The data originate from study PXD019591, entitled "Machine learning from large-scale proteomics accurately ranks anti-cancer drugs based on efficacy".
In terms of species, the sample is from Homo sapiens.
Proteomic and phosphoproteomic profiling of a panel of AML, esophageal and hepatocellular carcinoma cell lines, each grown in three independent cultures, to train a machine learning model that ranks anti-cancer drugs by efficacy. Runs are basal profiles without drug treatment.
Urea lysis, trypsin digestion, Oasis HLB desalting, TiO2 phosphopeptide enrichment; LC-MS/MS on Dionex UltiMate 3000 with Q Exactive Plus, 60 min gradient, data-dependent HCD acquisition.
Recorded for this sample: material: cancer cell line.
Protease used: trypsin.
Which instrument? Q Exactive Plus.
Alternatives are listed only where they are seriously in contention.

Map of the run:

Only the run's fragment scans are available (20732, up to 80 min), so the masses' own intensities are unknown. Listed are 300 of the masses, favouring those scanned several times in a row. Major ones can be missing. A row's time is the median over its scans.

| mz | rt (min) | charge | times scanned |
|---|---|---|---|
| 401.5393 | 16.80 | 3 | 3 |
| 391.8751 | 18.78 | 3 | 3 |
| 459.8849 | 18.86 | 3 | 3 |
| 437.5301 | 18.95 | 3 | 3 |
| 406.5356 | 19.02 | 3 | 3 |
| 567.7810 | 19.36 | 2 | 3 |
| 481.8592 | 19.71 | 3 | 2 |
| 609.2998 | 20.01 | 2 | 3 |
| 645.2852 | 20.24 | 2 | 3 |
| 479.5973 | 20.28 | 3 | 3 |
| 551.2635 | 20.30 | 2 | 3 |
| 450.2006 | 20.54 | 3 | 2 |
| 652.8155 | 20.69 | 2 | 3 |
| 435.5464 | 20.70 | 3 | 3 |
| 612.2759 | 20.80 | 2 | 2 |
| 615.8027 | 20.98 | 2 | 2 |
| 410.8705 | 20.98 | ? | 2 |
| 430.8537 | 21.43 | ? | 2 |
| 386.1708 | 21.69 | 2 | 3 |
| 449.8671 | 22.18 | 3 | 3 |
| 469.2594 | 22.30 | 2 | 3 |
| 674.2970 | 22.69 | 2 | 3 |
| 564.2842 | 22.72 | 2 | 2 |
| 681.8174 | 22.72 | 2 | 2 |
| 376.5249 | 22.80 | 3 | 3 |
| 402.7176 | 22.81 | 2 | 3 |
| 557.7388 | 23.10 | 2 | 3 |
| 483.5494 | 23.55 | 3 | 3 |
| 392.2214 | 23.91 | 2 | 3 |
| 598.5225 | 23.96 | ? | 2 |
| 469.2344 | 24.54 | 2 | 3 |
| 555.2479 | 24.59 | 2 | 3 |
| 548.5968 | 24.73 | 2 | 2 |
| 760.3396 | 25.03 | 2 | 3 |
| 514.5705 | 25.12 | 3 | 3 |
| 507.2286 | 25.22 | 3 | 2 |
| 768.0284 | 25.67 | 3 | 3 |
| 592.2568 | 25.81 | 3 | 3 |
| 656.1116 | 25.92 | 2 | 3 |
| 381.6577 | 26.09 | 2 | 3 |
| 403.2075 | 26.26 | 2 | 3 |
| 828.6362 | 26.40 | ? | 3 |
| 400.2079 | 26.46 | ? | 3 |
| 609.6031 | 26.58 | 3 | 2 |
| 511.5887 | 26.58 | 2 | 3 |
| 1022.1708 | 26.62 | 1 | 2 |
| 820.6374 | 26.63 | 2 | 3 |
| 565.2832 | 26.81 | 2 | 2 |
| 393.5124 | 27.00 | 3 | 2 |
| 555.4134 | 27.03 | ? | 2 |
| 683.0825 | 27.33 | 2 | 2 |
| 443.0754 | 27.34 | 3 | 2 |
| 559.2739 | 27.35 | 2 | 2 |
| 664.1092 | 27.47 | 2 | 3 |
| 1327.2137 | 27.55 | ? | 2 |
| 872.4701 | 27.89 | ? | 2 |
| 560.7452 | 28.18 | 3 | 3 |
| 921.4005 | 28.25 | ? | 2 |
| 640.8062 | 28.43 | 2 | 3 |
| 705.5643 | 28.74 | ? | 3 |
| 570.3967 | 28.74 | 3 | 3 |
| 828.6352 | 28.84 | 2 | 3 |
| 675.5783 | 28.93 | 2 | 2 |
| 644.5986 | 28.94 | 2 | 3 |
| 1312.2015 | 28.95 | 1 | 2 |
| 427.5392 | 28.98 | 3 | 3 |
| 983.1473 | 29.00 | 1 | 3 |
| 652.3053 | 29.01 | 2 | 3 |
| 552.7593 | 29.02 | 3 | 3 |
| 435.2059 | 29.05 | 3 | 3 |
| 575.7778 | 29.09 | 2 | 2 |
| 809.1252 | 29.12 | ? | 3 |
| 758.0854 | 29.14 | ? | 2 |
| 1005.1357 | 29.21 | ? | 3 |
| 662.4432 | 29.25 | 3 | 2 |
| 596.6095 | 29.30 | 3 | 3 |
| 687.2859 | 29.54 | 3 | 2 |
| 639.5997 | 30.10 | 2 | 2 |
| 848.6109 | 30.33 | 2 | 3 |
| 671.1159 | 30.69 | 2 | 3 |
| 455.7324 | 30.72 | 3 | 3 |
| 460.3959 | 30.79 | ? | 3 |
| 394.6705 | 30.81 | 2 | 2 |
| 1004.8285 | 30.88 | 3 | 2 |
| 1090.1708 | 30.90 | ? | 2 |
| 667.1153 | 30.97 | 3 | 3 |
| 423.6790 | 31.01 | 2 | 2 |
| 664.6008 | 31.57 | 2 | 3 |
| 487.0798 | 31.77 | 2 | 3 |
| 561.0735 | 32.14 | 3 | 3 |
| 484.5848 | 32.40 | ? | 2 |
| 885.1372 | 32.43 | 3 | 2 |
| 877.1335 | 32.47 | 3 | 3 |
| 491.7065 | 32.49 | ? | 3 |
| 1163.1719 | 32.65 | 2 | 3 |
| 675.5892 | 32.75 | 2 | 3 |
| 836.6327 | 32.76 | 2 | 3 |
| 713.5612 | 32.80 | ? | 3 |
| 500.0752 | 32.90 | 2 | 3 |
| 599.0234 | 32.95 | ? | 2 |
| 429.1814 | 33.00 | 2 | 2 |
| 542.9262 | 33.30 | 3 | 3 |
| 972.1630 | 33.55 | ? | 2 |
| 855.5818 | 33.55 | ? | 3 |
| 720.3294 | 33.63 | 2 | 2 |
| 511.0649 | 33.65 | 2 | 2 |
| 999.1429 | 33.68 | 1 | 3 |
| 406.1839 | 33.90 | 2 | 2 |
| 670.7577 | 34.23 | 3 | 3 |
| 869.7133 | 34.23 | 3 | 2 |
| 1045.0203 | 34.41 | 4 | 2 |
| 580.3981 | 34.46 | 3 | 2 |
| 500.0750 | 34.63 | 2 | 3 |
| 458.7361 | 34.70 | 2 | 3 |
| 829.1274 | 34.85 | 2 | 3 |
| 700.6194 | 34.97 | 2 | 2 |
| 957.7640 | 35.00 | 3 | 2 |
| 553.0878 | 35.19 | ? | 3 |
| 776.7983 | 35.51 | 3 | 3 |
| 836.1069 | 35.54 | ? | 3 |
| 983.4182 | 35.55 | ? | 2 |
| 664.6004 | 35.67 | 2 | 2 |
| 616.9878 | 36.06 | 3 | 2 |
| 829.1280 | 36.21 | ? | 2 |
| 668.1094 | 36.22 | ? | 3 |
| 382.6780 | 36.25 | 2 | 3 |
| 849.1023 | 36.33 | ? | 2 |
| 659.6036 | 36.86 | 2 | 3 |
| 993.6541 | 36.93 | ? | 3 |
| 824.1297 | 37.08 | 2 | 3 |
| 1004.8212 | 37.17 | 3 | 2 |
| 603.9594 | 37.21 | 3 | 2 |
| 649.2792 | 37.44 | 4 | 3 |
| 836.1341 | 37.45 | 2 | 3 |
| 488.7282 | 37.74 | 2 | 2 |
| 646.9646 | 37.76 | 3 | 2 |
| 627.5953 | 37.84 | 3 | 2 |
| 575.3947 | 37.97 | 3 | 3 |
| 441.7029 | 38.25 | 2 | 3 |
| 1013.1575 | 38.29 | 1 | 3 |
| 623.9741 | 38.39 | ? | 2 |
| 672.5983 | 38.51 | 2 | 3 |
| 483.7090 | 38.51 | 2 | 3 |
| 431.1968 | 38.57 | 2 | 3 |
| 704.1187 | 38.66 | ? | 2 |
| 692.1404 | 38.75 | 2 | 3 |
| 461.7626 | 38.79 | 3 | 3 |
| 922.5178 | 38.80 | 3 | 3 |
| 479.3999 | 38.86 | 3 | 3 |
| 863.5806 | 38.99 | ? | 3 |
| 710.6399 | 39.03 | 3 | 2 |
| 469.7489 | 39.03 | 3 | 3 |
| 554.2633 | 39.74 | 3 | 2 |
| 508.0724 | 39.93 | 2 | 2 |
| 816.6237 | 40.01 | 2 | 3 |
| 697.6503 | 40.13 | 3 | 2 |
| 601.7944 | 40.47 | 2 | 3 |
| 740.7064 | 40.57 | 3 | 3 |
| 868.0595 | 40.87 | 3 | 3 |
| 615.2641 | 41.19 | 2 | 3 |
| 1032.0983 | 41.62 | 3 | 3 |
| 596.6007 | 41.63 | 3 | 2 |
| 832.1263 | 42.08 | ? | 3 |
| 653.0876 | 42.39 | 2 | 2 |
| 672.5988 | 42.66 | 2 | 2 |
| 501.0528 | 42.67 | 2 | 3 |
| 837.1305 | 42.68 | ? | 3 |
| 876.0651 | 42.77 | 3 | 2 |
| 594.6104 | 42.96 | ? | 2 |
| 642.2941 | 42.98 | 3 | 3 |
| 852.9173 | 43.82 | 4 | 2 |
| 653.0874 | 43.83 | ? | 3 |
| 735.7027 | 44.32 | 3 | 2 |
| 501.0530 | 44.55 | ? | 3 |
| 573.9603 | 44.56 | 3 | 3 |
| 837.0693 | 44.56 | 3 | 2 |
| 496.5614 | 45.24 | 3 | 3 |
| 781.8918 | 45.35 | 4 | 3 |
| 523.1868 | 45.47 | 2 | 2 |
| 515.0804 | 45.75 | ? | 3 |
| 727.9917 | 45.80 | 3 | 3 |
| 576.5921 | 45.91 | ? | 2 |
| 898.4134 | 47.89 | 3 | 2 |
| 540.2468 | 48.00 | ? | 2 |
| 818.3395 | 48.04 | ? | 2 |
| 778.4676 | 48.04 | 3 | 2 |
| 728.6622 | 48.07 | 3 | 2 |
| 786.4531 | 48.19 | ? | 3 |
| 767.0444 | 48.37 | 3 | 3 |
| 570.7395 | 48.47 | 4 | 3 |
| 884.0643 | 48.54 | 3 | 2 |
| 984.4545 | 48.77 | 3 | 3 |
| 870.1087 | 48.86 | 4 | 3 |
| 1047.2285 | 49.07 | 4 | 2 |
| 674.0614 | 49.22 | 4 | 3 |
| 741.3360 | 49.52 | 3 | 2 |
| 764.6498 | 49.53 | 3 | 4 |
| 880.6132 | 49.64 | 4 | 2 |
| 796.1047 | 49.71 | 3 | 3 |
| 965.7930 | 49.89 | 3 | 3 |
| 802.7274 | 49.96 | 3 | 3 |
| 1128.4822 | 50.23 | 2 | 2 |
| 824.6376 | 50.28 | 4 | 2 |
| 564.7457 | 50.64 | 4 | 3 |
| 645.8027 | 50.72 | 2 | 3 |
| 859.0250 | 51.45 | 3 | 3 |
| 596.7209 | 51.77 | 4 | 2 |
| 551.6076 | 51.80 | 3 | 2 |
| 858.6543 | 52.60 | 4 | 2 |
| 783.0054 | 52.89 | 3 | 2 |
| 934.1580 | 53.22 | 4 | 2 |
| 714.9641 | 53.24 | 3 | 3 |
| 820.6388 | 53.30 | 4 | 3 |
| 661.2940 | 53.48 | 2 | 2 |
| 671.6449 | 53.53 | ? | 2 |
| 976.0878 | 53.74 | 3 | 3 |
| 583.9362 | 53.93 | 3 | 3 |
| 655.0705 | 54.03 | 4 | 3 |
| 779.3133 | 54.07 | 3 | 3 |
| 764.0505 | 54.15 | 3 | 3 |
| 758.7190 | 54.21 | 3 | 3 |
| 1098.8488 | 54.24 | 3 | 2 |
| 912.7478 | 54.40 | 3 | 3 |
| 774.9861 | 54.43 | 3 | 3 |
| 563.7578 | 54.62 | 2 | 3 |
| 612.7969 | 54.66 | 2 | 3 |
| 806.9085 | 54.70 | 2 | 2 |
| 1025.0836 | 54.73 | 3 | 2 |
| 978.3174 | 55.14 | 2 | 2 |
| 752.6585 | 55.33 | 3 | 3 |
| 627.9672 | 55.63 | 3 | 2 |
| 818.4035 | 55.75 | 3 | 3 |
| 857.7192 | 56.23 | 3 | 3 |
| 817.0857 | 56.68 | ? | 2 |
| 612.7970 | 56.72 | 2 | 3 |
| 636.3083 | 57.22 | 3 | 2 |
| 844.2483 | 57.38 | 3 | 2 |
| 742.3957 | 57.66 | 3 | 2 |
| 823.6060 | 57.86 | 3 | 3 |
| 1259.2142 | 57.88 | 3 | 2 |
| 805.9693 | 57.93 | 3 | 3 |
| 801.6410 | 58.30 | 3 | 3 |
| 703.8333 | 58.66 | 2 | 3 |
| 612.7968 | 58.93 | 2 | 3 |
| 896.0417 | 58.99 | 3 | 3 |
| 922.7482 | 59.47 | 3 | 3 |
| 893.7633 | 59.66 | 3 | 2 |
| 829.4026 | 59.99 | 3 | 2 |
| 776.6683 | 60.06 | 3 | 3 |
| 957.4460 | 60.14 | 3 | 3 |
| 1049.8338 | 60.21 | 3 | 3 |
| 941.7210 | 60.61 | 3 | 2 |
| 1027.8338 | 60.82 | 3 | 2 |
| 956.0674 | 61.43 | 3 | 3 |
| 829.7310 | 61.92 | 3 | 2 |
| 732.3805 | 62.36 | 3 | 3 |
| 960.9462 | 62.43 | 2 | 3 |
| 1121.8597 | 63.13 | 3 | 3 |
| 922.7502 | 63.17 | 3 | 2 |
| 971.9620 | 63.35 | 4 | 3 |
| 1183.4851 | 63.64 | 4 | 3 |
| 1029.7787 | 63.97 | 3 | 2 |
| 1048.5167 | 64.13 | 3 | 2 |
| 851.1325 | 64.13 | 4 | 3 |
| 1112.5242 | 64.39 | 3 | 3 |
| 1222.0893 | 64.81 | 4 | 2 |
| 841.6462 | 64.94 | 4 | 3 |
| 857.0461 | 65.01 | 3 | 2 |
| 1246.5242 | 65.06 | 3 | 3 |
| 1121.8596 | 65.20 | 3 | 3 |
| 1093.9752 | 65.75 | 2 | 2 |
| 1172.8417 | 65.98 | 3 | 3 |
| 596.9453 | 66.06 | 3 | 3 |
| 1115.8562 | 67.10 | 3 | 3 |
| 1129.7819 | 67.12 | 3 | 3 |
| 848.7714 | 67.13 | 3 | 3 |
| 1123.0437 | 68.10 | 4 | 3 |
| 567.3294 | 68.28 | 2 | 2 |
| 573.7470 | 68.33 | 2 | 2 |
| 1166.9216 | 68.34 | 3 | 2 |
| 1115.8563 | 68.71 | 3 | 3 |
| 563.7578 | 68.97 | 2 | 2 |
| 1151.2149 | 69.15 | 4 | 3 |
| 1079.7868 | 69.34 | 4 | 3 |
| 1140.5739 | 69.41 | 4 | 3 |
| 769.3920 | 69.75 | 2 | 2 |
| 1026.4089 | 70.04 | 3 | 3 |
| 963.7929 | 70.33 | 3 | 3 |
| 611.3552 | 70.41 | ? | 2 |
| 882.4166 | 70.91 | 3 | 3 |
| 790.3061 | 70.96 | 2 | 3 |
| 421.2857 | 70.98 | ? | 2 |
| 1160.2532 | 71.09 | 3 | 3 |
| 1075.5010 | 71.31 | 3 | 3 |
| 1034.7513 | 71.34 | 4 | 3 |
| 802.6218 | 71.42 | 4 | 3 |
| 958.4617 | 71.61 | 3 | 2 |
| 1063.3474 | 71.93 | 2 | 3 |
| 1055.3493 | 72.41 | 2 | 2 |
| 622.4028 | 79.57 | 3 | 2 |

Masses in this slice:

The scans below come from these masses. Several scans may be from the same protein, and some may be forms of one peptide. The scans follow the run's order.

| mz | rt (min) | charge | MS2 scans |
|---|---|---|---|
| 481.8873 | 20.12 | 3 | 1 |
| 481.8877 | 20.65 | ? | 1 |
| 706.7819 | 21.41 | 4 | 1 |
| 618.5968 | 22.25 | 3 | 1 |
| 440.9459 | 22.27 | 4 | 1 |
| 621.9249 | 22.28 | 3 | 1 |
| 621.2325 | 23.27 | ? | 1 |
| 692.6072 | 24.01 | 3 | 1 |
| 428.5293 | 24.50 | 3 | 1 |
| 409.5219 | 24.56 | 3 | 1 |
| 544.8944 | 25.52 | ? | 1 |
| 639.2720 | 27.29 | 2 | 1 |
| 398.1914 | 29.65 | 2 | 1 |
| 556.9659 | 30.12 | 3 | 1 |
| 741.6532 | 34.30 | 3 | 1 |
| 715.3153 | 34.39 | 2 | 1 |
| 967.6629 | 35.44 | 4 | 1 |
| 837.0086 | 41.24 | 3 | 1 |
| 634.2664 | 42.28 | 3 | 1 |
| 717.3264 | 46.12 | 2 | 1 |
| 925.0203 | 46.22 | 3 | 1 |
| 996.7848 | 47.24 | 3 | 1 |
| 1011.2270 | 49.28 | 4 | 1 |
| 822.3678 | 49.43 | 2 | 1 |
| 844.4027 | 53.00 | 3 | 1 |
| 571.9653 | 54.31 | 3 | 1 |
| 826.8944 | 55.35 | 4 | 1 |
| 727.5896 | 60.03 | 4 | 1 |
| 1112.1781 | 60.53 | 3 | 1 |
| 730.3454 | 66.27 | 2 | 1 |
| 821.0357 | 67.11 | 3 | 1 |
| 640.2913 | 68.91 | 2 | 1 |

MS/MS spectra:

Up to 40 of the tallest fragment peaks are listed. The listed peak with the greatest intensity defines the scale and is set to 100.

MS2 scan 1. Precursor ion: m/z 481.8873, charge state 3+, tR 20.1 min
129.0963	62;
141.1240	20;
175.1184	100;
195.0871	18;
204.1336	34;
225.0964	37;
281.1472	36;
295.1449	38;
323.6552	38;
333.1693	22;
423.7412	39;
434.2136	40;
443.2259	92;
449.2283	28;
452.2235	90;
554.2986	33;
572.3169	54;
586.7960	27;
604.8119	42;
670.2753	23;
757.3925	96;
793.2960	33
Labelled peaks: 175.1184 = y1 | 757.3925 = y8-98 | 452.2235 = b5 | 572.3169 = y6-98 | 604.8119 = y13-98^2+ | 434.2136 = b5-18 | 323.6552 = b7^2+ | 295.1449 = b6^2+ | 225.0964 = b2 | 449.2283 = p-98^3+ | 195.0871 = internal GH
Top hit: HSGIGHGQAS[+79.9663]SAVR
Conf.: 0.60
Not ruled out: HSGIGHGQASS[+79.9663]AVR (prob. 0.35)
Positional isomers that this scan does not fully resolve.
Protein: Filaggrin (FLG, P20930), a common contaminant

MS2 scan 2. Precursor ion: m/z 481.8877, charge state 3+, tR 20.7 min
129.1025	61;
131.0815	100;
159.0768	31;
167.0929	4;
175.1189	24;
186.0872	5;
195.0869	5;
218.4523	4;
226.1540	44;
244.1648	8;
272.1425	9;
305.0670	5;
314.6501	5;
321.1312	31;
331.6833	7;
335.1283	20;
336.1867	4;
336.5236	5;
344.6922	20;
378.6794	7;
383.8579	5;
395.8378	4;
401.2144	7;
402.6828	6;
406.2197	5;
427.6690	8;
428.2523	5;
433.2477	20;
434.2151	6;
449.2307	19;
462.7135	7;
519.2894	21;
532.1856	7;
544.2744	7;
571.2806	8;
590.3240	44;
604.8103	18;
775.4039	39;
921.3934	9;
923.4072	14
Labelled peaks: 590.3240 = y6 | 775.4039 = y8 | 175.1189 = y1 | 519.2894 = y5 | 335.1283 = b6^2+ | 449.2307 = p-98^3+ | 604.8103 = y13-98^2+ | 427.6690 = b8^2+ | 378.6794 = b8-98^2+ | 532.1856 = b5 | 434.2151 = b5-98 | 314.6501 = b7-98^2+ | 305.0670 = b2
Top hit: HS[+79.9663]GIGHGQASSAVR
Conf.: 0.99
Protein: Filaggrin (FLG, P20930), a common contaminant

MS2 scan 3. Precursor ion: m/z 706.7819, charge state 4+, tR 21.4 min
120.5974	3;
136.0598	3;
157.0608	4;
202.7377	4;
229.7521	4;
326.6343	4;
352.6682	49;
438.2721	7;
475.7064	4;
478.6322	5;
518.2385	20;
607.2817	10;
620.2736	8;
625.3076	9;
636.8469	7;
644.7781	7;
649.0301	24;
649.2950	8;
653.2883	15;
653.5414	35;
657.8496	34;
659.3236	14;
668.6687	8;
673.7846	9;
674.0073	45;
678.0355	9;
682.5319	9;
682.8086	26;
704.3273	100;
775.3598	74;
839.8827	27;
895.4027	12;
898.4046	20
Labelled peaks: 704.3273 = y8 | 775.3598 = y16^2+ | 352.6682 = y8^2+ | 839.8827 = y17^2+ | 682.8086 = y14^2+ | 518.2385 = y11^2+ | 898.4046 = y10 | 895.4027 = y18-17^2+ | 607.2817 = y7 | 625.3076 = y13^2+
Top hit: DS[+79.9663]SRHS[+79.9663]TSQEGQDTIHGHPGSSSGGR
Conf.: 0.10
Not ruled out: DSS[+79.9663]RHS[+79.9663]TSQEGQDTIHGHPGSSSGGR (prob. 0.10); DS[+79.9663]S[+79.9663]RHSTSQEGQDTIHGHPGSSSGGR (prob. 0.10); DSSRHS[+79.9663]TS[+79.9663]QEGQDTIHGHPGSSSGGR (prob. 0.10)
Positional isomers that this scan does not fully resolve.
Protein: Filaggrin (FLG, P20930), a common contaminant, if the peptide is right

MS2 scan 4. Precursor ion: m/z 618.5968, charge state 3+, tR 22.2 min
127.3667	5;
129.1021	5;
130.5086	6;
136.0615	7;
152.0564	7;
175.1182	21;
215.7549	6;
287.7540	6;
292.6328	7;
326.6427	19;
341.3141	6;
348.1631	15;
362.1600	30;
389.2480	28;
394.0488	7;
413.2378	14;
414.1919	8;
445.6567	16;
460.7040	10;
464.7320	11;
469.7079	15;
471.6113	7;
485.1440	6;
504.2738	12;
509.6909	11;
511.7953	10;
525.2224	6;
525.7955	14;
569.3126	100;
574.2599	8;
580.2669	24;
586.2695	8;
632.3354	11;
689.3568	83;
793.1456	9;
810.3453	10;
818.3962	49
Labelled peaks: 689.3568 = y6 | 818.3962 = y7 | 362.1600 = b7-98^2+ | 389.2480 = y3 | 175.1182 = y1 | 326.6427 = b6-98^2+ | 445.6567 = b8-18^2+ | 469.7079 = b9-98^2+ | 504.2738 = y4 | 632.3354 = y5 | 509.6909 = b9-18^2+ | 464.7320 = y8-18^2+ | 810.3453 = b8-98
Top hit: DSSRHS[+79.9663]ASQEGQDTIR
Conf.: 0.40
Not ruled out: DSS[+79.9663]RHSASQEGQDTIR (prob. 0.30); DS[+79.9663]SRHSASQEGQDTIR (prob. 0.25)
Positional isomers that this scan does not fully resolve.
Protein: Filaggrin (FLG, P20930), a common contaminant

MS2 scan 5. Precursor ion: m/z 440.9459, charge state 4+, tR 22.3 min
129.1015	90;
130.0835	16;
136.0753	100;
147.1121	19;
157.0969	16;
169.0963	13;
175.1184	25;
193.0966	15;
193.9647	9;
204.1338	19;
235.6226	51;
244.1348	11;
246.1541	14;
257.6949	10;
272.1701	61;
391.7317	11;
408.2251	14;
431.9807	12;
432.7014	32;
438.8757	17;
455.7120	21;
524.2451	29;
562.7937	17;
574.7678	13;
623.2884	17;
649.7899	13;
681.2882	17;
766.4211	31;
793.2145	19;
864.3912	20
Labelled peaks: 136.0753 = imm(Y) | 129.1015 = y1-18 | 524.2451 = y8^2+ | 455.7120 = y7^2+ | 147.1121 = y1 | 204.1338 = y2 | 623.2884 = y10^2+ | 169.0963 = b2-17 | 574.7678 = y9^2+
Top hit: KGYS[+79.9663]PTHREEEYGK
Conf.: 0.65
Not ruled out: KGY[+79.9663]SPTHREEEYGK (prob. 0.25)
Positional isomers that this scan does not fully resolve.
Protein: Filaggrin (FLG, P20930), a common contaminant

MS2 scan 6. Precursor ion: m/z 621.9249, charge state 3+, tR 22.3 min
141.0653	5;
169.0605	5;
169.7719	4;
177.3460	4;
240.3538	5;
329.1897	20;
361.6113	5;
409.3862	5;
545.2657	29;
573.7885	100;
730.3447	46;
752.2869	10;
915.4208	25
Labelled peaks: 730.3447 = y7 | 545.2657 = y5 | 915.4208 = y9 | 329.1897 = y3 | 752.2869 = b8-98 | 169.0605 = b2-18 | 361.6113 = b7^2+
Top hit: ADS[+79.9663]SGHSQVGQGQSEGPR
Conf.: 0.30
Not ruled out: ADSS[+79.9663]GHSQVGQGQSEGPR (prob. 0.30); ADSSGHS[+79.9663]QVGQGQSEGPR (prob. 0.25)
Positional isomers that this scan does not fully resolve.
Protein: Filaggrin (FLG, P20930), a common contaminant

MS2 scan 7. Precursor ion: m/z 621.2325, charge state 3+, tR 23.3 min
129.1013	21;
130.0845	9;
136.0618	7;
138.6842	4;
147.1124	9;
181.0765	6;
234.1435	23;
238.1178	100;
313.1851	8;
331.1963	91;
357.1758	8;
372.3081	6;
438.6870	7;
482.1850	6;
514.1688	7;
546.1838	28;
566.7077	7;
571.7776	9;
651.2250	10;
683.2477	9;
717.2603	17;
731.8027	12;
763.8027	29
Labelled peaks: 238.1178 = b3-98 | 331.1963 = y3 | 763.8027 = y13^2+ | 546.1838 = internal PM[+15.9949]ADD | 234.1435 = y2 | 129.1013 = y1-18 | 717.2603 = b13-98^2+ | 731.8027 = y13-64^2+ | 651.2250 = b11^2+ | 147.1124 = y1 | 130.0845 = y1-17 | 313.1851 = y3-18 | 438.6870 = y8^2+ | 514.1688 = internal SC[+57.0215]HE | 566.7077 = b10-98^2+
Top hit: S[+79.9663]PASC[+57.0215]HEHPM[+15.9949]ADDPSK
Conf.: 0.90
Protein: Oxysterol-binding protein-related protein 10 (OSBPL10, Q9BXB5)

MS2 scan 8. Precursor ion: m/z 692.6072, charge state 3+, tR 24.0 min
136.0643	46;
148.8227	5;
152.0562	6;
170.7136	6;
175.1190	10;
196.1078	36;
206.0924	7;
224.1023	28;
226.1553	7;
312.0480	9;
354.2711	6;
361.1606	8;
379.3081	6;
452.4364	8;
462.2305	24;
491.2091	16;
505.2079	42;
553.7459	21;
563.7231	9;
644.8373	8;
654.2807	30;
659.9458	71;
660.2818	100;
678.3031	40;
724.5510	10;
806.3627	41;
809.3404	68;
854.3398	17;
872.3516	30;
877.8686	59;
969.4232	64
Labelled peaks: 660.2818 = p-98^3+ M+1 | 659.9458 = p-98^3+ | 809.3404 = y14^2+ | 969.4232 = y8 | 877.8686 = y15^2+ | 505.2079 = b10-98^2+ | 806.3627 = y7 | 678.3031 = y6 | 872.3516 = b9-98 | 224.1023 = b3-98 | 462.2305 = y4 | 553.7459 = y9^2+ | 175.1190 = y1 | 361.1606 = b4-98
Top hit: GS[+79.9663]PHSSSSYHYQSEGTER
Conf.: 0.90
Protein: Filaggrin (FLG, P20930), a common contaminant

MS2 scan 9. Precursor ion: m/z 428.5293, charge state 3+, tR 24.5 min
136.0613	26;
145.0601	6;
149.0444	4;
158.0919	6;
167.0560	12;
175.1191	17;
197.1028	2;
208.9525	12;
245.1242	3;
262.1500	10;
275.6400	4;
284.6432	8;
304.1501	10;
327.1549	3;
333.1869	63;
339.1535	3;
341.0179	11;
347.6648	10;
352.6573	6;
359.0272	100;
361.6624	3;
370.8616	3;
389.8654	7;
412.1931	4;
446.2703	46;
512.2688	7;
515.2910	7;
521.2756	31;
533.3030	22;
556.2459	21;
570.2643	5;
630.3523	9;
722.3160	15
Labelled peaks: 333.1869 = y3 | 446.2703 = y4 | 521.2756 = y10-98^2+ | 533.3030 = y5 | 556.2459 = b6-98 | 175.1191 = y1 | 262.1500 = y2 | 630.3523 = y6 | 515.2910 = y5-18 | 145.0601 = b2 | 158.0919 = y1-17 | 570.2643 = y10^2+ | 245.1242 = y2-17 | 327.1549 = b7-98^2+
Top hit: GSGRES[+79.9663]PSLASR
Conf.: 0.99
Protein: Ataxin-2-like protein (ATXN2L, Q8WWM7)

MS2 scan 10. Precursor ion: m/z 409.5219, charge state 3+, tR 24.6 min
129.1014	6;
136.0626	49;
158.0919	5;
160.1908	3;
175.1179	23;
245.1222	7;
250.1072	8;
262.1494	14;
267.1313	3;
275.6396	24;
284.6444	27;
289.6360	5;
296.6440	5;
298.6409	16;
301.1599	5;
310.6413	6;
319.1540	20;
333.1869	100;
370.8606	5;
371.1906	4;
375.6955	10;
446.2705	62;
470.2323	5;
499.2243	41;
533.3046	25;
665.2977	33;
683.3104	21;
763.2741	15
Against scan 9, this peptide measures about 57.02 Da lighter. Recurring here: scan 9's y1, y2, y3, y4 and y5.
Labelled peaks: 333.1869 = y3 | 446.2705 = y4 | 499.2243 = b5-98 | 533.3046 = y5 | 175.1179 = y1 | 683.3104 = b7-98 | 298.6409 = b6-98^2+ | 763.2741 = b7-18 | 262.1494 = y2 | 245.1222 = y2-17 | 158.0919 = y1-17 | 301.1599 = b3
Top hit: SGRES[+79.9663]PSLASR
Conf.: 0.98
Protein: Ataxin-2-like protein (ATXN2L, Q8WWM7)

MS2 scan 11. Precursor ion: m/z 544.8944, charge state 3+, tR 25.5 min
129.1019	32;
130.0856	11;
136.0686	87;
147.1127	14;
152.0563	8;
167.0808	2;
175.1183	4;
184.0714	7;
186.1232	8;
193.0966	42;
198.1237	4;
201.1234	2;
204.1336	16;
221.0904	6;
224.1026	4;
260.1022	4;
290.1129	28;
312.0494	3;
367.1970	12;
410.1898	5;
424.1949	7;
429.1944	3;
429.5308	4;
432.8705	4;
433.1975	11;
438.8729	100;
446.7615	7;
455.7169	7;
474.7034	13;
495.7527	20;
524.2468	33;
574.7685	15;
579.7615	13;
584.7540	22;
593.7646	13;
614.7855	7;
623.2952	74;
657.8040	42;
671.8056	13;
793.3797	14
Labelled peaks: 623.2952 = y10^2+ | 193.0966 = a2 | 657.8040 = y11-98^2+ | 524.2468 = y8^2+ | 129.1019 = y1-18 | 290.1129 = b3-98 | 584.7540 = b10-98^2+ | 204.1336 = y2 | 574.7685 = y9^2+ | 147.1127 = y1 | 367.1970 = y3 | 130.0856 = y1-17 | 186.1232 = y2-18 | 455.7169 = y7^2+ | 614.7855 = y10-17^2+ | 221.0904 = b2
Top hit: GYS[+79.9663]PTHREEEYGK
Conf.: 0.99
Protein: Filaggrin (FLG, P20930), a common contaminant

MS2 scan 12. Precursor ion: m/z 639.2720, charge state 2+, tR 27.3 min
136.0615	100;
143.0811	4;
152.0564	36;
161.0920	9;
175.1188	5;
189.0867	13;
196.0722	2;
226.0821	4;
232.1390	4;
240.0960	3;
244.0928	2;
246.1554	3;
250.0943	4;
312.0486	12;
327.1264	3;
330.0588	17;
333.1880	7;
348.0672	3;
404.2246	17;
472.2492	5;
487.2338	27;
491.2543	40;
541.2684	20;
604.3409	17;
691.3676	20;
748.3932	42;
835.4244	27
Labelled peaks: 748.3932 = y8 | 491.2543 = y5 | 835.4244 = y9 | 691.3676 = y7 | 604.3409 = y6 | 404.2246 = y4 | 189.0867 = b2 | 161.0920 = a2 | 333.1880 = y3 | 175.1188 = y1 | 232.1390 = y2
Top hit: TSS[+79.9663]SSGSLSATGR
Conf.: 0.65
Not ruled out: TSSS[+79.9663]SGSLSATGR (prob. 0.30)
Positional isomers that this scan does not fully resolve.
Protein: Lamin-B2 (LMNB2, Q03252)

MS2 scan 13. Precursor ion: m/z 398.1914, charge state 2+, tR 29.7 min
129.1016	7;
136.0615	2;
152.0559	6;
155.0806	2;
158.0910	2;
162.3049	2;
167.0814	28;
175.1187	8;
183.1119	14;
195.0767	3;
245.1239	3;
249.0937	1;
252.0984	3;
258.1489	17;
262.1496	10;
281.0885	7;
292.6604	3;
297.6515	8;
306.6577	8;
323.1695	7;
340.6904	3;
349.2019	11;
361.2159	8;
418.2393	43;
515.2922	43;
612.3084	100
Labelled peaks: 418.2393 = y4 | 515.2922 = y5 | 258.1489 = y5^2+ | 183.1119 = b2-98 | 349.2019 = p-98^2+ | 262.1496 = y2 | 175.1187 = y1 | 361.2159 = y3 | 281.0885 = b2 | 245.1239 = y2-17 | 292.6604 = y6-98^2+ | 158.0910 = y1-17 | 155.0806 = internal PG
Top hit: LS[+79.9663]PGVSR
Conf.: 0.99
Protein: Apoptotic chromatin condensation inducer in the nucleus (ACIN1, Q9UKV3)

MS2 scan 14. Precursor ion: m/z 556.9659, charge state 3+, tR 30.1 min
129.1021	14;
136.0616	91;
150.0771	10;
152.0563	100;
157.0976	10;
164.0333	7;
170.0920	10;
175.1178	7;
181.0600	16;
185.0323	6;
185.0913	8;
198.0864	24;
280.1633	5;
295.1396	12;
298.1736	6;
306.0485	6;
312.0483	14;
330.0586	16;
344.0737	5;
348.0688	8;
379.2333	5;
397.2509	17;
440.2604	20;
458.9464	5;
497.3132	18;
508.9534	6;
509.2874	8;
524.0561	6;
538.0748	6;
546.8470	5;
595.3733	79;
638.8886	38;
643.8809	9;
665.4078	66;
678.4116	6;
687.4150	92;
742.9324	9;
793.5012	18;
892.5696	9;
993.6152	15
Labelled peaks: 687.4150 = y13^2+ | 595.3733 = y11^2+ | 665.4078 = y6 | 638.8886 = y12^2+ | 198.0864 = b2-98 | 440.2604 = y4 | 793.5012 = y7 | 497.3132 = y9^2+ | 397.2509 = y7^2+ | 993.6152 = y9 | 295.1396 = b3-98 | 157.0976 = internal PS-28 | 742.9324 = y14-17^2+ | 892.5696 = y8 | 185.0913 = internal PS | 175.1178 = y1 | 678.4116 = y13-18^2+ | 298.1736 = internal PVT | 280.1633 = internal PVT-18 | 546.8470 = y10^2+
Top hit: S[+79.9663]QPSPVTVKPKPPAR
Conf.: 0.99
Protein: Tetratricopeptide repeat protein 28 (TTC28, Q96AY4)

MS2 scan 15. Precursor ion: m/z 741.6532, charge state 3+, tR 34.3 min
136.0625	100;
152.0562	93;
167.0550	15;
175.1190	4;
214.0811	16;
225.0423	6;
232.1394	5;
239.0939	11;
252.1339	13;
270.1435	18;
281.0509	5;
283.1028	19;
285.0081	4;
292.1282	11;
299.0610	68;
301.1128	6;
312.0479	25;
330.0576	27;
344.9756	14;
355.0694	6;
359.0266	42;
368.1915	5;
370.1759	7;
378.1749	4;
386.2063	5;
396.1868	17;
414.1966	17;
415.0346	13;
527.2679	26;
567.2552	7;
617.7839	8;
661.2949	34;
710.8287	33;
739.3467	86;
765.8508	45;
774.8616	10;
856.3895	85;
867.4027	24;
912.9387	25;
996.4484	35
Labelled peaks: 739.3467 = y7 | 856.3895 = y15^2+ | 765.8508 = y14-18^2+ | 996.4484 = y9 | 661.2949 = y12^2+ | 710.8287 = y13^2+ | 527.2679 = y5 | 912.9387 = y16^2+ | 867.4027 = y8 | 414.1966 = b5-98 | 214.0811 = b3-98 | 292.1282 = internal YQ | 774.8616 = y14^2+ | 617.7839 = y11^2+ | 370.1759 = y7^2+ | 567.2552 = y10^2+ | 301.1128 = b4-98 | 232.1394 = y2 | 175.1190 = y1
Top hit: SGS[+79.9663]SLYQVSTHEQPDSAHGR
Conf.: 0.40
Not ruled out: S[+79.9663]GSSLYQVSTHEQPDSAHGR (prob. 0.35); SGSS[+79.9663]LYQVSTHEQPDSAHGR (prob. 0.25)
Positional isomers that this scan does not fully resolve.
Protein: Filaggrin (FLG, P20930), a common contaminant

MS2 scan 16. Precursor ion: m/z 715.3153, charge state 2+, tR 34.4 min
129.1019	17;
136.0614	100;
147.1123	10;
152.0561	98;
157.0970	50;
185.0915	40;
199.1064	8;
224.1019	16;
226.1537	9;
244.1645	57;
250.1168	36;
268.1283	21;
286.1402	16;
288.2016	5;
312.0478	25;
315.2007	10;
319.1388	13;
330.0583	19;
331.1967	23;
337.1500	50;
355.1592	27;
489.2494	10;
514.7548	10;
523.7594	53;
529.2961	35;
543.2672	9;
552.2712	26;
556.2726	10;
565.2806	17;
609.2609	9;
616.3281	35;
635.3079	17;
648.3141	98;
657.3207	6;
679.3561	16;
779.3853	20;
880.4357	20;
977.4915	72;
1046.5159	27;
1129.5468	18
Labelled peaks: 977.4915 = y9 | 244.1645 = y2 | 523.7594 = y10-98^2+ | 157.0970 = a2 | 185.0915 = b2 | 529.2961 = y5 | 616.3281 = y6 | 1046.5159 = y10-98 | 355.1592 = b4-98 | 331.1967 = y3 | 268.1283 = b3-18 | 779.3853 = y7 | 880.4357 = y8 | 129.1019 = y1-18 | 286.1402 = b3 | 489.2494 = y9^2+ | 147.1123 = y1 | 226.1537 = y2-18 | 199.1064 = internal PT
Top hit: SPTS[+79.9663]PTYSPTSPK
Conf.: 0.99
Protein: DNA-directed RNA polymerase II subunit RPB1 (POLR2A, P24928)

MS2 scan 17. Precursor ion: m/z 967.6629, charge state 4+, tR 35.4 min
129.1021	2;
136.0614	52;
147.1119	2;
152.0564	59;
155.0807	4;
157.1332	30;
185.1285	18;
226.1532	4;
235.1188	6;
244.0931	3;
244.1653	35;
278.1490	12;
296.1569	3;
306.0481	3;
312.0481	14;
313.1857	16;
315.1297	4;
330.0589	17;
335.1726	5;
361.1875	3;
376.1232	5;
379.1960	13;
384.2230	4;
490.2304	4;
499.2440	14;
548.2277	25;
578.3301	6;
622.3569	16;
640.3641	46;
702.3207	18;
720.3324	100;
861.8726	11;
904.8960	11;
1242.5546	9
Labelled peaks: 720.3324 = y6 | 244.1653 = y2 | 157.1332 = a2 | 548.2277 = y9^2+ | 185.1285 = b2 | 702.3207 = y6-18 | 622.3569 = y6-98 | 313.1857 = b3 | 499.2440 = b5 | 904.8960 = b18^2+ | 235.1188 = internal PH | 376.1232 = internal PPT[+79.9663] | 155.0807 = internal PG | 384.2230 = b4 | 315.1297 = internal QAD | 226.1532 = y2-18 | 296.1569 = b3-17 | 147.1119 = y1 | 129.1021 = y1-18
Top hit: ALQADSPHSSSGMSEVHSPGEHSGQSQGPPT[+79.9663]PPTT[+79.9663]PK
Conf.: 0.25
Not ruled out: ALQADSPHSSSGMSEVHSPGEHSGQSQGPPT[+79.9663]PPT[+79.9663]TPK (prob. 0.10); ALQADSPHSSSGMSEVHSPGEHSGQS[+79.9663]QGPPTPPTT[+79.9663]PK (prob. 0.10); ALQADSPHSSSGMSEVHS[+79.9663]PGEHSGQSQGPPTPPTT[+79.9663]PK (prob. 0.05)
Positional isomers that this scan does not fully resolve.
Protein: Transcription factor SOX-9 (SOX9, P48436), if the peptide is right

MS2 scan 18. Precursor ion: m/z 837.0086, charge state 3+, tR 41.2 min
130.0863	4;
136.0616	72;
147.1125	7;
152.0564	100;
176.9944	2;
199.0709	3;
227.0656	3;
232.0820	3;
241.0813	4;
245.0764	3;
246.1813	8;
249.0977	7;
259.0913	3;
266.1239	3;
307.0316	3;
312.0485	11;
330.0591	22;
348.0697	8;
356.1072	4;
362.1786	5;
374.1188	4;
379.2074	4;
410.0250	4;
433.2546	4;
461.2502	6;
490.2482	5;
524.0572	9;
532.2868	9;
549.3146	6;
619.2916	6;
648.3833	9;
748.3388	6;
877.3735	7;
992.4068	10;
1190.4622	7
Labelled peaks: 992.4068 = y8 | 648.3833 = b6 | 532.2868 = b5-17 | 246.1813 = y2 | 249.0977 = b2-17 | 1190.4622 = y10-98 | 877.3735 = y7 | 147.1125 = y1 | 549.3146 = b5 | 748.3388 = y6 | 461.2502 = b4-17 | 619.2916 = y5 | 362.1786 = b3-17 | 490.2482 = y4 | 374.1188 = internal EED | 130.0863 = y1-17 | 379.2074 = b3 | 356.1072 = internal EED-18 | 266.1239 = b2
Top hit: QHLVAVEEDAES[+79.9663]EDEEEEDVK
Conf.: 0.99
Protein: Nucleophosmin (NPM1, P06748)

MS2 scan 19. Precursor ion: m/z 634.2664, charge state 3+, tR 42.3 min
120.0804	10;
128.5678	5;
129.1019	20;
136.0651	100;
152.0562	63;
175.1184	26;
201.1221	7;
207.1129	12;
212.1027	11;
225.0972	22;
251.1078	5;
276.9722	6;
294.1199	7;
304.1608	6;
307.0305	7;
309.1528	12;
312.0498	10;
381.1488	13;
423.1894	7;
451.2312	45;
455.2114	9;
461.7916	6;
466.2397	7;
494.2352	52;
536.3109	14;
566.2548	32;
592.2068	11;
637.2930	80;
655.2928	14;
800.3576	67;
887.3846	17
Labelled peaks: 637.2930 = y5 | 800.3576 = y6 | 494.2352 = b5-98 | 451.2312 = y3 | 566.2548 = y4 | 175.1184 = y1 | 225.0972 = b2 | 887.3846 = y7 | 655.2928 = y11^2+ | 381.1488 = b4-98 | 309.1528 = internal PPN | 592.2068 = b5 | 212.1027 = internal PN | 120.0804 = imm(F) | 201.1221 = internal SL | 294.1199 = b3-98 | 304.1608 = y2
Top hit: SHS[+79.9663]SLPPNNSYADFER
Conf.: 0.70
Not ruled out: SHSS[+79.9663]LPPNNSYADFER (prob. 0.20)
Positional isomers that this scan does not fully resolve.
Protein: Death-associated protein kinase 3 (DAPK3, O43293)

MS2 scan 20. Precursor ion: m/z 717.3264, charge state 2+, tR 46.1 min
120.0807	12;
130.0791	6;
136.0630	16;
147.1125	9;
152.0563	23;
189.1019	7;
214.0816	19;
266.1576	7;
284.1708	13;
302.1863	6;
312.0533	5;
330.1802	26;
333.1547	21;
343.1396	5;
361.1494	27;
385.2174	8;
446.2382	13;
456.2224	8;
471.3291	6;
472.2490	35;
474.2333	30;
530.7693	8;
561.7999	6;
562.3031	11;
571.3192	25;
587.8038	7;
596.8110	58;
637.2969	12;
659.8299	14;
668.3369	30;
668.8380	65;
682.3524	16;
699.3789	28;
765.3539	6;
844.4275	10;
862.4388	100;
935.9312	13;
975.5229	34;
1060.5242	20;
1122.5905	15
Labelled peaks: 862.4388 = y7 | 472.2490 = y4 | 975.5229 = y8 | 474.2333 = b5-98 | 668.3369 = p-98^2+ | 699.3789 = y6 | 361.1494 = b4-98 | 571.3192 = y5 | 214.0816 = b3-98 | 682.3524 = y6-17 | 1122.5905 = y9 | 284.1708 = y2 | 637.2969 = b6-98 | 120.0807 = imm(F) | 844.4275 = y7-18 | 147.1125 = y1 | 385.2174 = y3 | 765.3539 = b7-98 | 561.7999 = y9^2+
Top hit: SGS[+79.9663]FLYQVSTHK
Conf.: 0.85
Not ruled out: S[+79.9663]GSFLYQVSTHK (prob. 0.10)
Positional isomers that this scan does not fully resolve.
Protein: Filaggrin (FLG, P20930), a common contaminant

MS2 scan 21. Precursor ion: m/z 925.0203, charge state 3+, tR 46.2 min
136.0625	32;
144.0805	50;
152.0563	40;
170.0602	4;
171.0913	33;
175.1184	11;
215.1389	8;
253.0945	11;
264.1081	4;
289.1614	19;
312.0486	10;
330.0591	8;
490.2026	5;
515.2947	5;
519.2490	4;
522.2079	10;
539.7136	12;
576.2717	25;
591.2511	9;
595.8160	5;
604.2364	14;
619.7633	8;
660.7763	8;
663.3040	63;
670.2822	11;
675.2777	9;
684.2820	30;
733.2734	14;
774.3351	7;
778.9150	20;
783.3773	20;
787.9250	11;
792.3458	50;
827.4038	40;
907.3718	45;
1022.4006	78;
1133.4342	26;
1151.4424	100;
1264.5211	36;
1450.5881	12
Labelled peaks: -
Top hit: unassigned

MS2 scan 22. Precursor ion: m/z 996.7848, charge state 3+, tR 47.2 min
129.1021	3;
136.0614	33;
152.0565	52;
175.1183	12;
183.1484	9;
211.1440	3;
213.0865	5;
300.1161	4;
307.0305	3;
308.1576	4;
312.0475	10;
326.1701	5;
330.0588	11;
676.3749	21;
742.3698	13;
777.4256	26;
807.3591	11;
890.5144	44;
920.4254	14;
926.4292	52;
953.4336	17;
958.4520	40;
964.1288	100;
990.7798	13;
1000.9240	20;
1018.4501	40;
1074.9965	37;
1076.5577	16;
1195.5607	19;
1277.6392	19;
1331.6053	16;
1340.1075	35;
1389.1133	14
Labelled peaks: 964.1288 = p-98^3+ | 890.5144 = y8 | 1018.4501 = y18-98^2+ | 1074.9965 = y19-98^2+ | 777.4256 = y7 | 676.3749 = y6 | 1000.9240 = b18-98^2+ | 1277.6392 = y12 | 1076.5577 = y10 | 990.7798 = p-18^3+ | 742.3698 = b7 | 175.1183 = y1 | 807.3591 = b14-98^2+ | 183.1484 = a2 | 326.1701 = b3 | 213.0865 = internal PD | 300.1161 = internal PDS | 308.1576 = b3-18 | 211.1440 = b2
Top hit: LPDSSNKIEEDRC[+57.0215]S[+79.9663]NSADITGPSFIR
Conf.: 0.85
Protein: Rho GTPase-activating protein 29 (ARHGAP29, Q52LW3)

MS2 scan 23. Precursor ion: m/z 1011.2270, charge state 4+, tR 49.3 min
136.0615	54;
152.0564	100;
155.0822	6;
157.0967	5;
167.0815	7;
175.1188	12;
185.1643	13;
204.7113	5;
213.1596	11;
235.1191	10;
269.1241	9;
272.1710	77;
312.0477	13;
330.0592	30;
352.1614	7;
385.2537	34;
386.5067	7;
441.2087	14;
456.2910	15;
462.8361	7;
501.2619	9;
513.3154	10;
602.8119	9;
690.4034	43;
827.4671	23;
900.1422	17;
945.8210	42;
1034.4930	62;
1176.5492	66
Labelled peaks: 272.1710 = y2 | 1176.5492 = y10-18 | 1034.4930 = y19^2+ | 690.4034 = y6 | 385.2537 = y3 | 456.2910 = y4 | 441.2087 = internal PGNTA | 185.1643 = a2 | 175.1188 = y1 | 213.1596 = b2 | 235.1191 = internal PH | 269.1241 = internal PGN | 155.0822 = internal PG | 157.0967 = internal VG
Top hit: IVVGSSVAPGNTAPS[+79.9663]PSSPTSPTSDATTSLEM[+15.9949]NNPHAIPR as its M+1 isotope
Conf.: 0.15
Not ruled out: IVVGSSVAPGNTAPSPSS[+79.9663]PTSPTSDATTSLEM[+15.9949]NNPHAIPR as its M+1 isotope (prob. 0.15); IVVGSSVAPGNTAPSPSSPTS[+79.9663]PTSDATTSLEM[+15.9949]NNPHAIPR as its M+1 isotope (prob. 0.10); IVVGSS[+79.9663]VAPGNTAPSPSSPTSPTSDATTSLEM[+15.9949]NNPHAIPR as its M+1 isotope (prob. 0.05)
Positional isomers that this scan does not fully resolve.
Protein: Protein numb homolog (NUMB, P49757), if the peptide is right

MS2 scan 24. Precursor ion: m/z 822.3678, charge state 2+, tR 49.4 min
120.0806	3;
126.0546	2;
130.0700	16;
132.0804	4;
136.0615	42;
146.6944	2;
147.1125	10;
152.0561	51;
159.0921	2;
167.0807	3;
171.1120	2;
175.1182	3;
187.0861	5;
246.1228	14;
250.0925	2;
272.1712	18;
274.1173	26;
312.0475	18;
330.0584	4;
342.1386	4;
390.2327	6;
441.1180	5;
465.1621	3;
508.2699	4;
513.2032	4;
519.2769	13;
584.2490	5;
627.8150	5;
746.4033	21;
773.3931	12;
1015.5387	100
Labelled peaks: 1015.5387 = y11 | 274.1173 = b2 | 746.4033 = y8 | 246.1228 = a2 | 519.2769 = y5 | 147.1125 = y1 | 390.2327 = y4 | 441.1180 = b3 | 508.2699 = y11^2+ | 159.0921 = imm(W) | 171.1120 = internal GI
Top hit: SWS[+79.9663]STPTAGGIEGSVK
Conf.: 0.70
Not ruled out: SWSST[+79.9663]PTAGGIEGSVK (prob. 0.10); SWSS[+79.9663]TPTAGGIEGSVK (prob. 0.05)
Positional isomers that this scan does not fully resolve.
Protein: CAP-Gly domain-containing linker protein 4 (CLIP4, Q8N3C7)

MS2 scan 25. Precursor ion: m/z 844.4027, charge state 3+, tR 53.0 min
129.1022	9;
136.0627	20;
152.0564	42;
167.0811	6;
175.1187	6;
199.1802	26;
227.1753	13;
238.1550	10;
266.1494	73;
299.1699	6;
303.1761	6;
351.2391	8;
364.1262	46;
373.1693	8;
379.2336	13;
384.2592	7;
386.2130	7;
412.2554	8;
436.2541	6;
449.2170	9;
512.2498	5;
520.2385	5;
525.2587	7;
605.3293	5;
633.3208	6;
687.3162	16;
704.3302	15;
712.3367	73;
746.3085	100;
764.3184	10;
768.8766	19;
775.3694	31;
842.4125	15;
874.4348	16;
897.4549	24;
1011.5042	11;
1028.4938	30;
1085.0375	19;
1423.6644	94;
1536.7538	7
Labelled peaks: -
Top hit: no confident match

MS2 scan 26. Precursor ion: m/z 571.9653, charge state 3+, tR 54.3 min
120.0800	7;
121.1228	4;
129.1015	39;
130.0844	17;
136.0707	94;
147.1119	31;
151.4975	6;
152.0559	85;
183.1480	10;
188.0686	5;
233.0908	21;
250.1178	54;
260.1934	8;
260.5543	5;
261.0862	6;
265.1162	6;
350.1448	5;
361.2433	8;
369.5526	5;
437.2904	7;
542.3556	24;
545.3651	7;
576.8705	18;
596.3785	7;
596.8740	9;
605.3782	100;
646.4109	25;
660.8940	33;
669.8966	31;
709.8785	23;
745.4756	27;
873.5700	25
Labelled peaks: 605.3782 = y12-98^2+ | 250.1178 = a2 | 129.1015 = y1-18 | 147.1119 = y1 | 669.8966 = y13-98^2+ | 745.4756 = y7 | 646.4109 = y6 | 873.5700 = y8 | 542.3556 = y10^2+ | 709.8785 = y13-18^2+ | 576.8705 = y11-98^2+ | 130.0844 = y1-17 | 361.2433 = y3 | 260.1934 = y2 | 437.2904 = y8^2+ | 545.3651 = y5 | 261.0862 = b2-17
Top hit: NYEGS[+79.9663]PIKVTLATLK
Conf.: 0.99
Protein: Nucleophosmin (NPM1, P06748)

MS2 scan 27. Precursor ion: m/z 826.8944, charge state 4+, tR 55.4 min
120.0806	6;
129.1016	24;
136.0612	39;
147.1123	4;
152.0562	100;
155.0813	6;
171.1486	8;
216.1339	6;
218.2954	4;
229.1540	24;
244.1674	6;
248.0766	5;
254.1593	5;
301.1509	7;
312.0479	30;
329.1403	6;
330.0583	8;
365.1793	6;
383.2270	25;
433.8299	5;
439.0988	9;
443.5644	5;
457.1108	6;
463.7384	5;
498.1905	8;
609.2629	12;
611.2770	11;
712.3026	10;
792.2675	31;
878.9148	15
Labelled peaks: 129.1016 = y1-18 | 609.2629 = b12^2+ | 611.2770 = y5 | 498.1905 = y4 | 244.1674 = y2 | 147.1123 = y1
Top hit: KVDAQSSAGEEDVLLSKS[+79.9663]PSSLSANIISS[+79.9663]PK
Conf.: 0.20
Not ruled out: KVDAQSSAGEEDVLLSKSPSSLS[+79.9663]ANIISS[+79.9663]PK (prob. 0.05); KVDAQSSAGEEDVLLSKSPSS[+79.9663]LSANIISS[+79.9663]PK (prob. 0.05); KVDAQSSAGEEDVLLSKS[+79.9663]PSSLSANIIS[+79.9663]SPK (prob. 0.05)
Positional isomers that this scan does not fully resolve.
Protein: Ubiquitin carboxyl-terminal hydrolase 32 (USP32, Q8NFA0), if the peptide is right

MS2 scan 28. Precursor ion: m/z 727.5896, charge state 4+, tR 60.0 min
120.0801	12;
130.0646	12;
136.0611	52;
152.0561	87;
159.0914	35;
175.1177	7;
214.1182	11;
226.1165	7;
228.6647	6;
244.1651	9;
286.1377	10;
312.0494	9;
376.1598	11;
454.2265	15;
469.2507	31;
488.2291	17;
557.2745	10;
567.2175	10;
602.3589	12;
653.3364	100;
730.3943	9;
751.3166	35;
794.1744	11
Labelled peaks: 653.3364 = y7-98 | 159.0914 = imm(W) | 751.3166 = y7 | 469.2507 = y5-98 | 454.2265 = b5 | 214.1182 = internal AAA | 376.1598 = y7^2+ | 567.2175 = y5 | 226.1165 = b3 | 175.1177 = y1
Top hit: AGPDLPSLPSHALEDEGWAAAAPSPGS[+79.9663]AR
Conf.: 0.55
Not ruled out: AGPDLPSLPSHALEDEGWAAAAPS[+79.9663]PGSAR (prob. 0.05)
Positional isomers that this scan does not fully resolve.
Protein: Cdc42 effector protein 4 (CDC42EP4, Q9H3Q1), if the peptide is right

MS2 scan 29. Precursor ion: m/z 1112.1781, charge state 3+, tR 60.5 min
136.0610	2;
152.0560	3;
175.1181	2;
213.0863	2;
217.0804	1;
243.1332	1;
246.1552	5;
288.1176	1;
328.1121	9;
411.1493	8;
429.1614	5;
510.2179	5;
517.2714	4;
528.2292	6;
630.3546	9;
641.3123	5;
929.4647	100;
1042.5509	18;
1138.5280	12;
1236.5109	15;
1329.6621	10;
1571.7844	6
Labelled peaks: 929.4647 = y9 | 1042.5509 = y10 | 1236.5109 = b12 | 1138.5280 = b12-98 | 1329.6621 = y13 | 630.3546 = y6 | 328.1121 = internal PDD | 528.2292 = internal PDDTV | 1571.7844 = y15 | 246.1552 = y2 | 429.1614 = internal PDDT | 641.3123 = internal PDDTVI | 517.2714 = y5 | 175.1181 = y1 | 213.0863 = internal PD | 288.1176 = internal AES | 217.0804 = internal ES | 243.1332 = internal IE
Top hit: S[+79.9663]PGKAEAESDALPDDTVIESEALPSDIAAEAR
Conf.: 0.65
Not ruled out: SPGKAEAES[+79.9663]DALPDDTVIESEALPSDIAAEAR (prob. 0.25)
Positional isomers that this scan does not fully resolve.
Protein: ATP-dependent RNA helicase DDX24 (DDX24, Q9GZR7)

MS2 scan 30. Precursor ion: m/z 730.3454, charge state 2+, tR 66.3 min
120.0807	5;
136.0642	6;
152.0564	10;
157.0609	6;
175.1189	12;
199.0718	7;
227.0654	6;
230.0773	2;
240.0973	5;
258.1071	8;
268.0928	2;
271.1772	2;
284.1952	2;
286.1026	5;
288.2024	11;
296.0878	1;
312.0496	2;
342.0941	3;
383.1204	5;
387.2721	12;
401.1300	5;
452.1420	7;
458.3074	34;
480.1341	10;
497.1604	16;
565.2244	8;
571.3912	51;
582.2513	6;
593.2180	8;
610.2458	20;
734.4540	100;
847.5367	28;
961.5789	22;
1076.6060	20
Labelled peaks: 734.4540 = y6 | 571.3912 = y5 | 458.3074 = y4 | 847.5367 = y7 | 961.5789 = y8 | 1076.6060 = y9 | 387.2721 = y3 | 175.1189 = y1 | 288.2024 = y2 | 157.0609 = b2-98 | 401.1300 = b4-98 | 286.1026 = b3-98 | 271.1772 = y2-17 | 284.1952 = internal LAV | 230.0773 = internal DN
Top hit: SS[+79.9663]EDNLYLAVLR
Conf.: 0.65
Not ruled out: S[+79.9663]SEDNLYLAVLR (prob. 0.30)
Positional isomers that this scan does not fully resolve.
Protein: Isoform 4 of Plectin (PLEC, Q15149-4)

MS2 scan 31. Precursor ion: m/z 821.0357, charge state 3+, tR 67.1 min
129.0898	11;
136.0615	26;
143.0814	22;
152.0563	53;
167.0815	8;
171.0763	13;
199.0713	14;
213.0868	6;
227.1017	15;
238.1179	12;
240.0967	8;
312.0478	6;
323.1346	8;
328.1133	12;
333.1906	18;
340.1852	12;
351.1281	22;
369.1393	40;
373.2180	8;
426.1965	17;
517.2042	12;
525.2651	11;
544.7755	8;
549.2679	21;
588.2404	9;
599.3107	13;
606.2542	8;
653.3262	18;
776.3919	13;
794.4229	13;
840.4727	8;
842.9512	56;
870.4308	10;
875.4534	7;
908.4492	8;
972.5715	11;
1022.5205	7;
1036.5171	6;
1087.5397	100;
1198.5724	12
Labelled peaks: 1087.5397 = y9 | 369.1393 = b4-98 | 549.2679 = y4 | 333.1906 = y2 | 653.3262 = internal PELGQQ | 426.1965 = internal PDVN | 199.0713 = b2 | 171.0763 = a2 | 776.3919 = y6 | 340.1852 = internal PEL | 1198.5724 = y10-17 | 525.2651 = internal PELGQ | 870.4308 = y15^2+ | 875.4534 = y7
Top hit: [-17.0265]-QSST[+79.9663]PSAPELGQQPDVNISEWK
Conf.: 0.55
Not ruled out: [-17.0265]-QSS[+79.9663]TPSAPELGQQPDVNISEWK (prob. 0.30)
Positional isomers that this scan does not fully resolve.
Protein: Isoform 2 of Phosphorylase b kinase regulatory subunit beta (PHKB, Q93100-2) (or a close relative)

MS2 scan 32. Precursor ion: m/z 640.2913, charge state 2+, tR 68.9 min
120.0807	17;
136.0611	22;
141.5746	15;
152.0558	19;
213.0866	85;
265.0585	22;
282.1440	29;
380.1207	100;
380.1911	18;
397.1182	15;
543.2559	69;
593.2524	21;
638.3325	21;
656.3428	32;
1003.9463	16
Labelled peaks: 380.1207 = y3 | 543.2559 = b4 | 656.3428 = b5 | 282.1440 = y3-98 | 265.0585 = y2-18 | 638.3325 = b5-18 | 380.1911 = b3 | 120.0807 = imm(F)
Top hit: ELHYLPFPS[+79.9663]P
Conf.: 0.90
Protein: Melanoregulin (MREG, Q8N565)

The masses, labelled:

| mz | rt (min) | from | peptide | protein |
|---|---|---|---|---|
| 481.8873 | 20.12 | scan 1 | HSGIGHGQAS[+79.9663]SAVR (site uncertain) | FLG, a contaminant |
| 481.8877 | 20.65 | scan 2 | HS[+79.9663]GIGHGQASSAVR | FLG, a contaminant |
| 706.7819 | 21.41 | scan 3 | DS[+79.9663]SRHS[+79.9663]TSQEGQDTIHGHPGSSSGGR (only a guess) | FLG, a contaminant, if the peptide is right |
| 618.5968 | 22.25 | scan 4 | DSSRHS[+79.9663]ASQEGQDTIR (site uncertain) | FLG, a contaminant |
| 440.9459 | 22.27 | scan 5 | KGYS[+79.9663]PTHREEEYGK (site uncertain) | FLG, a contaminant |
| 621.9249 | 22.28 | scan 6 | ADS[+79.9663]SGHSQVGQGQSEGPR (site uncertain) | FLG, a contaminant |
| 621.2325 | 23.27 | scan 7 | S[+79.9663]PASC[+57.0215]HEHPM[+15.9949]ADDPSK | OSBPL10 |
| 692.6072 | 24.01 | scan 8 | GS[+79.9663]PHSSSSYHYQSEGTER | FLG, a contaminant |
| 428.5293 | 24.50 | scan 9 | GSGRES[+79.9663]PSLASR | ATXN2L |
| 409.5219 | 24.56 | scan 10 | SGRES[+79.9663]PSLASR | ATXN2L |
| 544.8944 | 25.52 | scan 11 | GYS[+79.9663]PTHREEEYGK | FLG, a contaminant |
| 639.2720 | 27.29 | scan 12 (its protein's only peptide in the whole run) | TSS[+79.9663]SSGSLSATGR (site uncertain) | LMNB2 (rests on one peptide) |
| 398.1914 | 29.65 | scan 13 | LS[+79.9663]PGVSR | ACIN1 |
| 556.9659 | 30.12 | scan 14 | S[+79.9663]QPSPVTVKPKPPAR | TTC28 |
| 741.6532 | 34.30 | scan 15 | SGS[+79.9663]SLYQVSTHEQPDSAHGR (site uncertain) | FLG, a contaminant |
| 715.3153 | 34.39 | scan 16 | SPTS[+79.9663]PTYSPTSPK | POLR2A |
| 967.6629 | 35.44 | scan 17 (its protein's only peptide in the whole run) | ALQADSPHSSSGMSEVHSPGEHSGQSQGPPT[+79.9663]PPTT[+79.9663]PK (only a guess) | SOX9, if the peptide is right (rests on one peptide) |
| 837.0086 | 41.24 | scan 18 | QHLVAVEEDAES[+79.9663]EDEEEEDVK | NPM1 |
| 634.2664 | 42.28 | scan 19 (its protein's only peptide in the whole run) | SHS[+79.9663]SLPPNNSYADFER (site uncertain) | DAPK3 (rests on one peptide) |
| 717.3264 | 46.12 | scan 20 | SGS[+79.9663]FLYQVSTHK (site uncertain) | FLG, a contaminant |
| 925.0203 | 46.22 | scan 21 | unlabelled | - |
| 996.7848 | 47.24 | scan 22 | LPDSSNKIEEDRC[+57.0215]S[+79.9663]NSADITGPSFIR | ARHGAP29 |
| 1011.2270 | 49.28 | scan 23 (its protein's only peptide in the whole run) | IVVGSSVAPGNTAPS[+79.9663]PSSPTSPTSDATTSLEM[+15.9949]NNPHAIPR as its M+1 isotope (only a guess) | NUMB, if the peptide is right (rests on one peptide) |
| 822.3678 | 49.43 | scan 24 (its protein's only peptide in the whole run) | SWS[+79.9663]STPTAGGIEGSVK (site uncertain) | CLIP4 (rests on one peptide) |
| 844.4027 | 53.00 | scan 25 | unlabelled | - |
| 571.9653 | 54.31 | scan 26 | NYEGS[+79.9663]PIKVTLATLK | NPM1 |
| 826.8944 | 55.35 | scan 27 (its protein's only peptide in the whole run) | KVDAQSSAGEEDVLLSKS[+79.9663]PSSLSANIISS[+79.9663]PK (only a guess) | USP32, if the peptide is right (rests on one peptide) |
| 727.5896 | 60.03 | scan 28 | AGPDLPSLPSHALEDEGWAAAAPSPGS[+79.9663]AR (uncertain) | CDC42EP4, if the peptide is right |
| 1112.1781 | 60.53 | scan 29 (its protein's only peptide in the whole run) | S[+79.9663]PGKAEAESDALPDDTVIESEALPSDIAAEAR (site uncertain) | DDX24 (rests on one peptide) |
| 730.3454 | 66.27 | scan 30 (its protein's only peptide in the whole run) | SS[+79.9663]EDNLYLAVLR (site uncertain) | PLEC (rests on one peptide) |
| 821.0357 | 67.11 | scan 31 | [-17.0265]-QSST[+79.9663]PSAPELGQQPDVNISEWK (site uncertain) | PHKB (or a close relative) |
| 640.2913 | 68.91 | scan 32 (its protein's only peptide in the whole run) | ELHYLPFPS[+79.9663]P | MREG (rests on one peptide) |

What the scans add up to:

- Scans 1, 2, 4, 5, 6, 8, 11, 15 and 20: 8 peptides of Filaggrin (FLG, P20930), a common contaminant. These scans cover residues 162-175, 465-484, 502-517, 790-801, 2019-2032, 2541-2558 and 3948-3965 of its 4061 residues. Scan 3 may belong here too.
- Scans 9 and 10: 2 peptides of Ataxin-2-like protein (ATXN2L, Q8WWM7). These scans cover residues 334-345 of its 1075 residues.
- Scans 18 and 26: 2 peptides of Nucleophosmin (NPM1, P06748). These scans cover residues 66-80 and 114-134 of its 294 residues.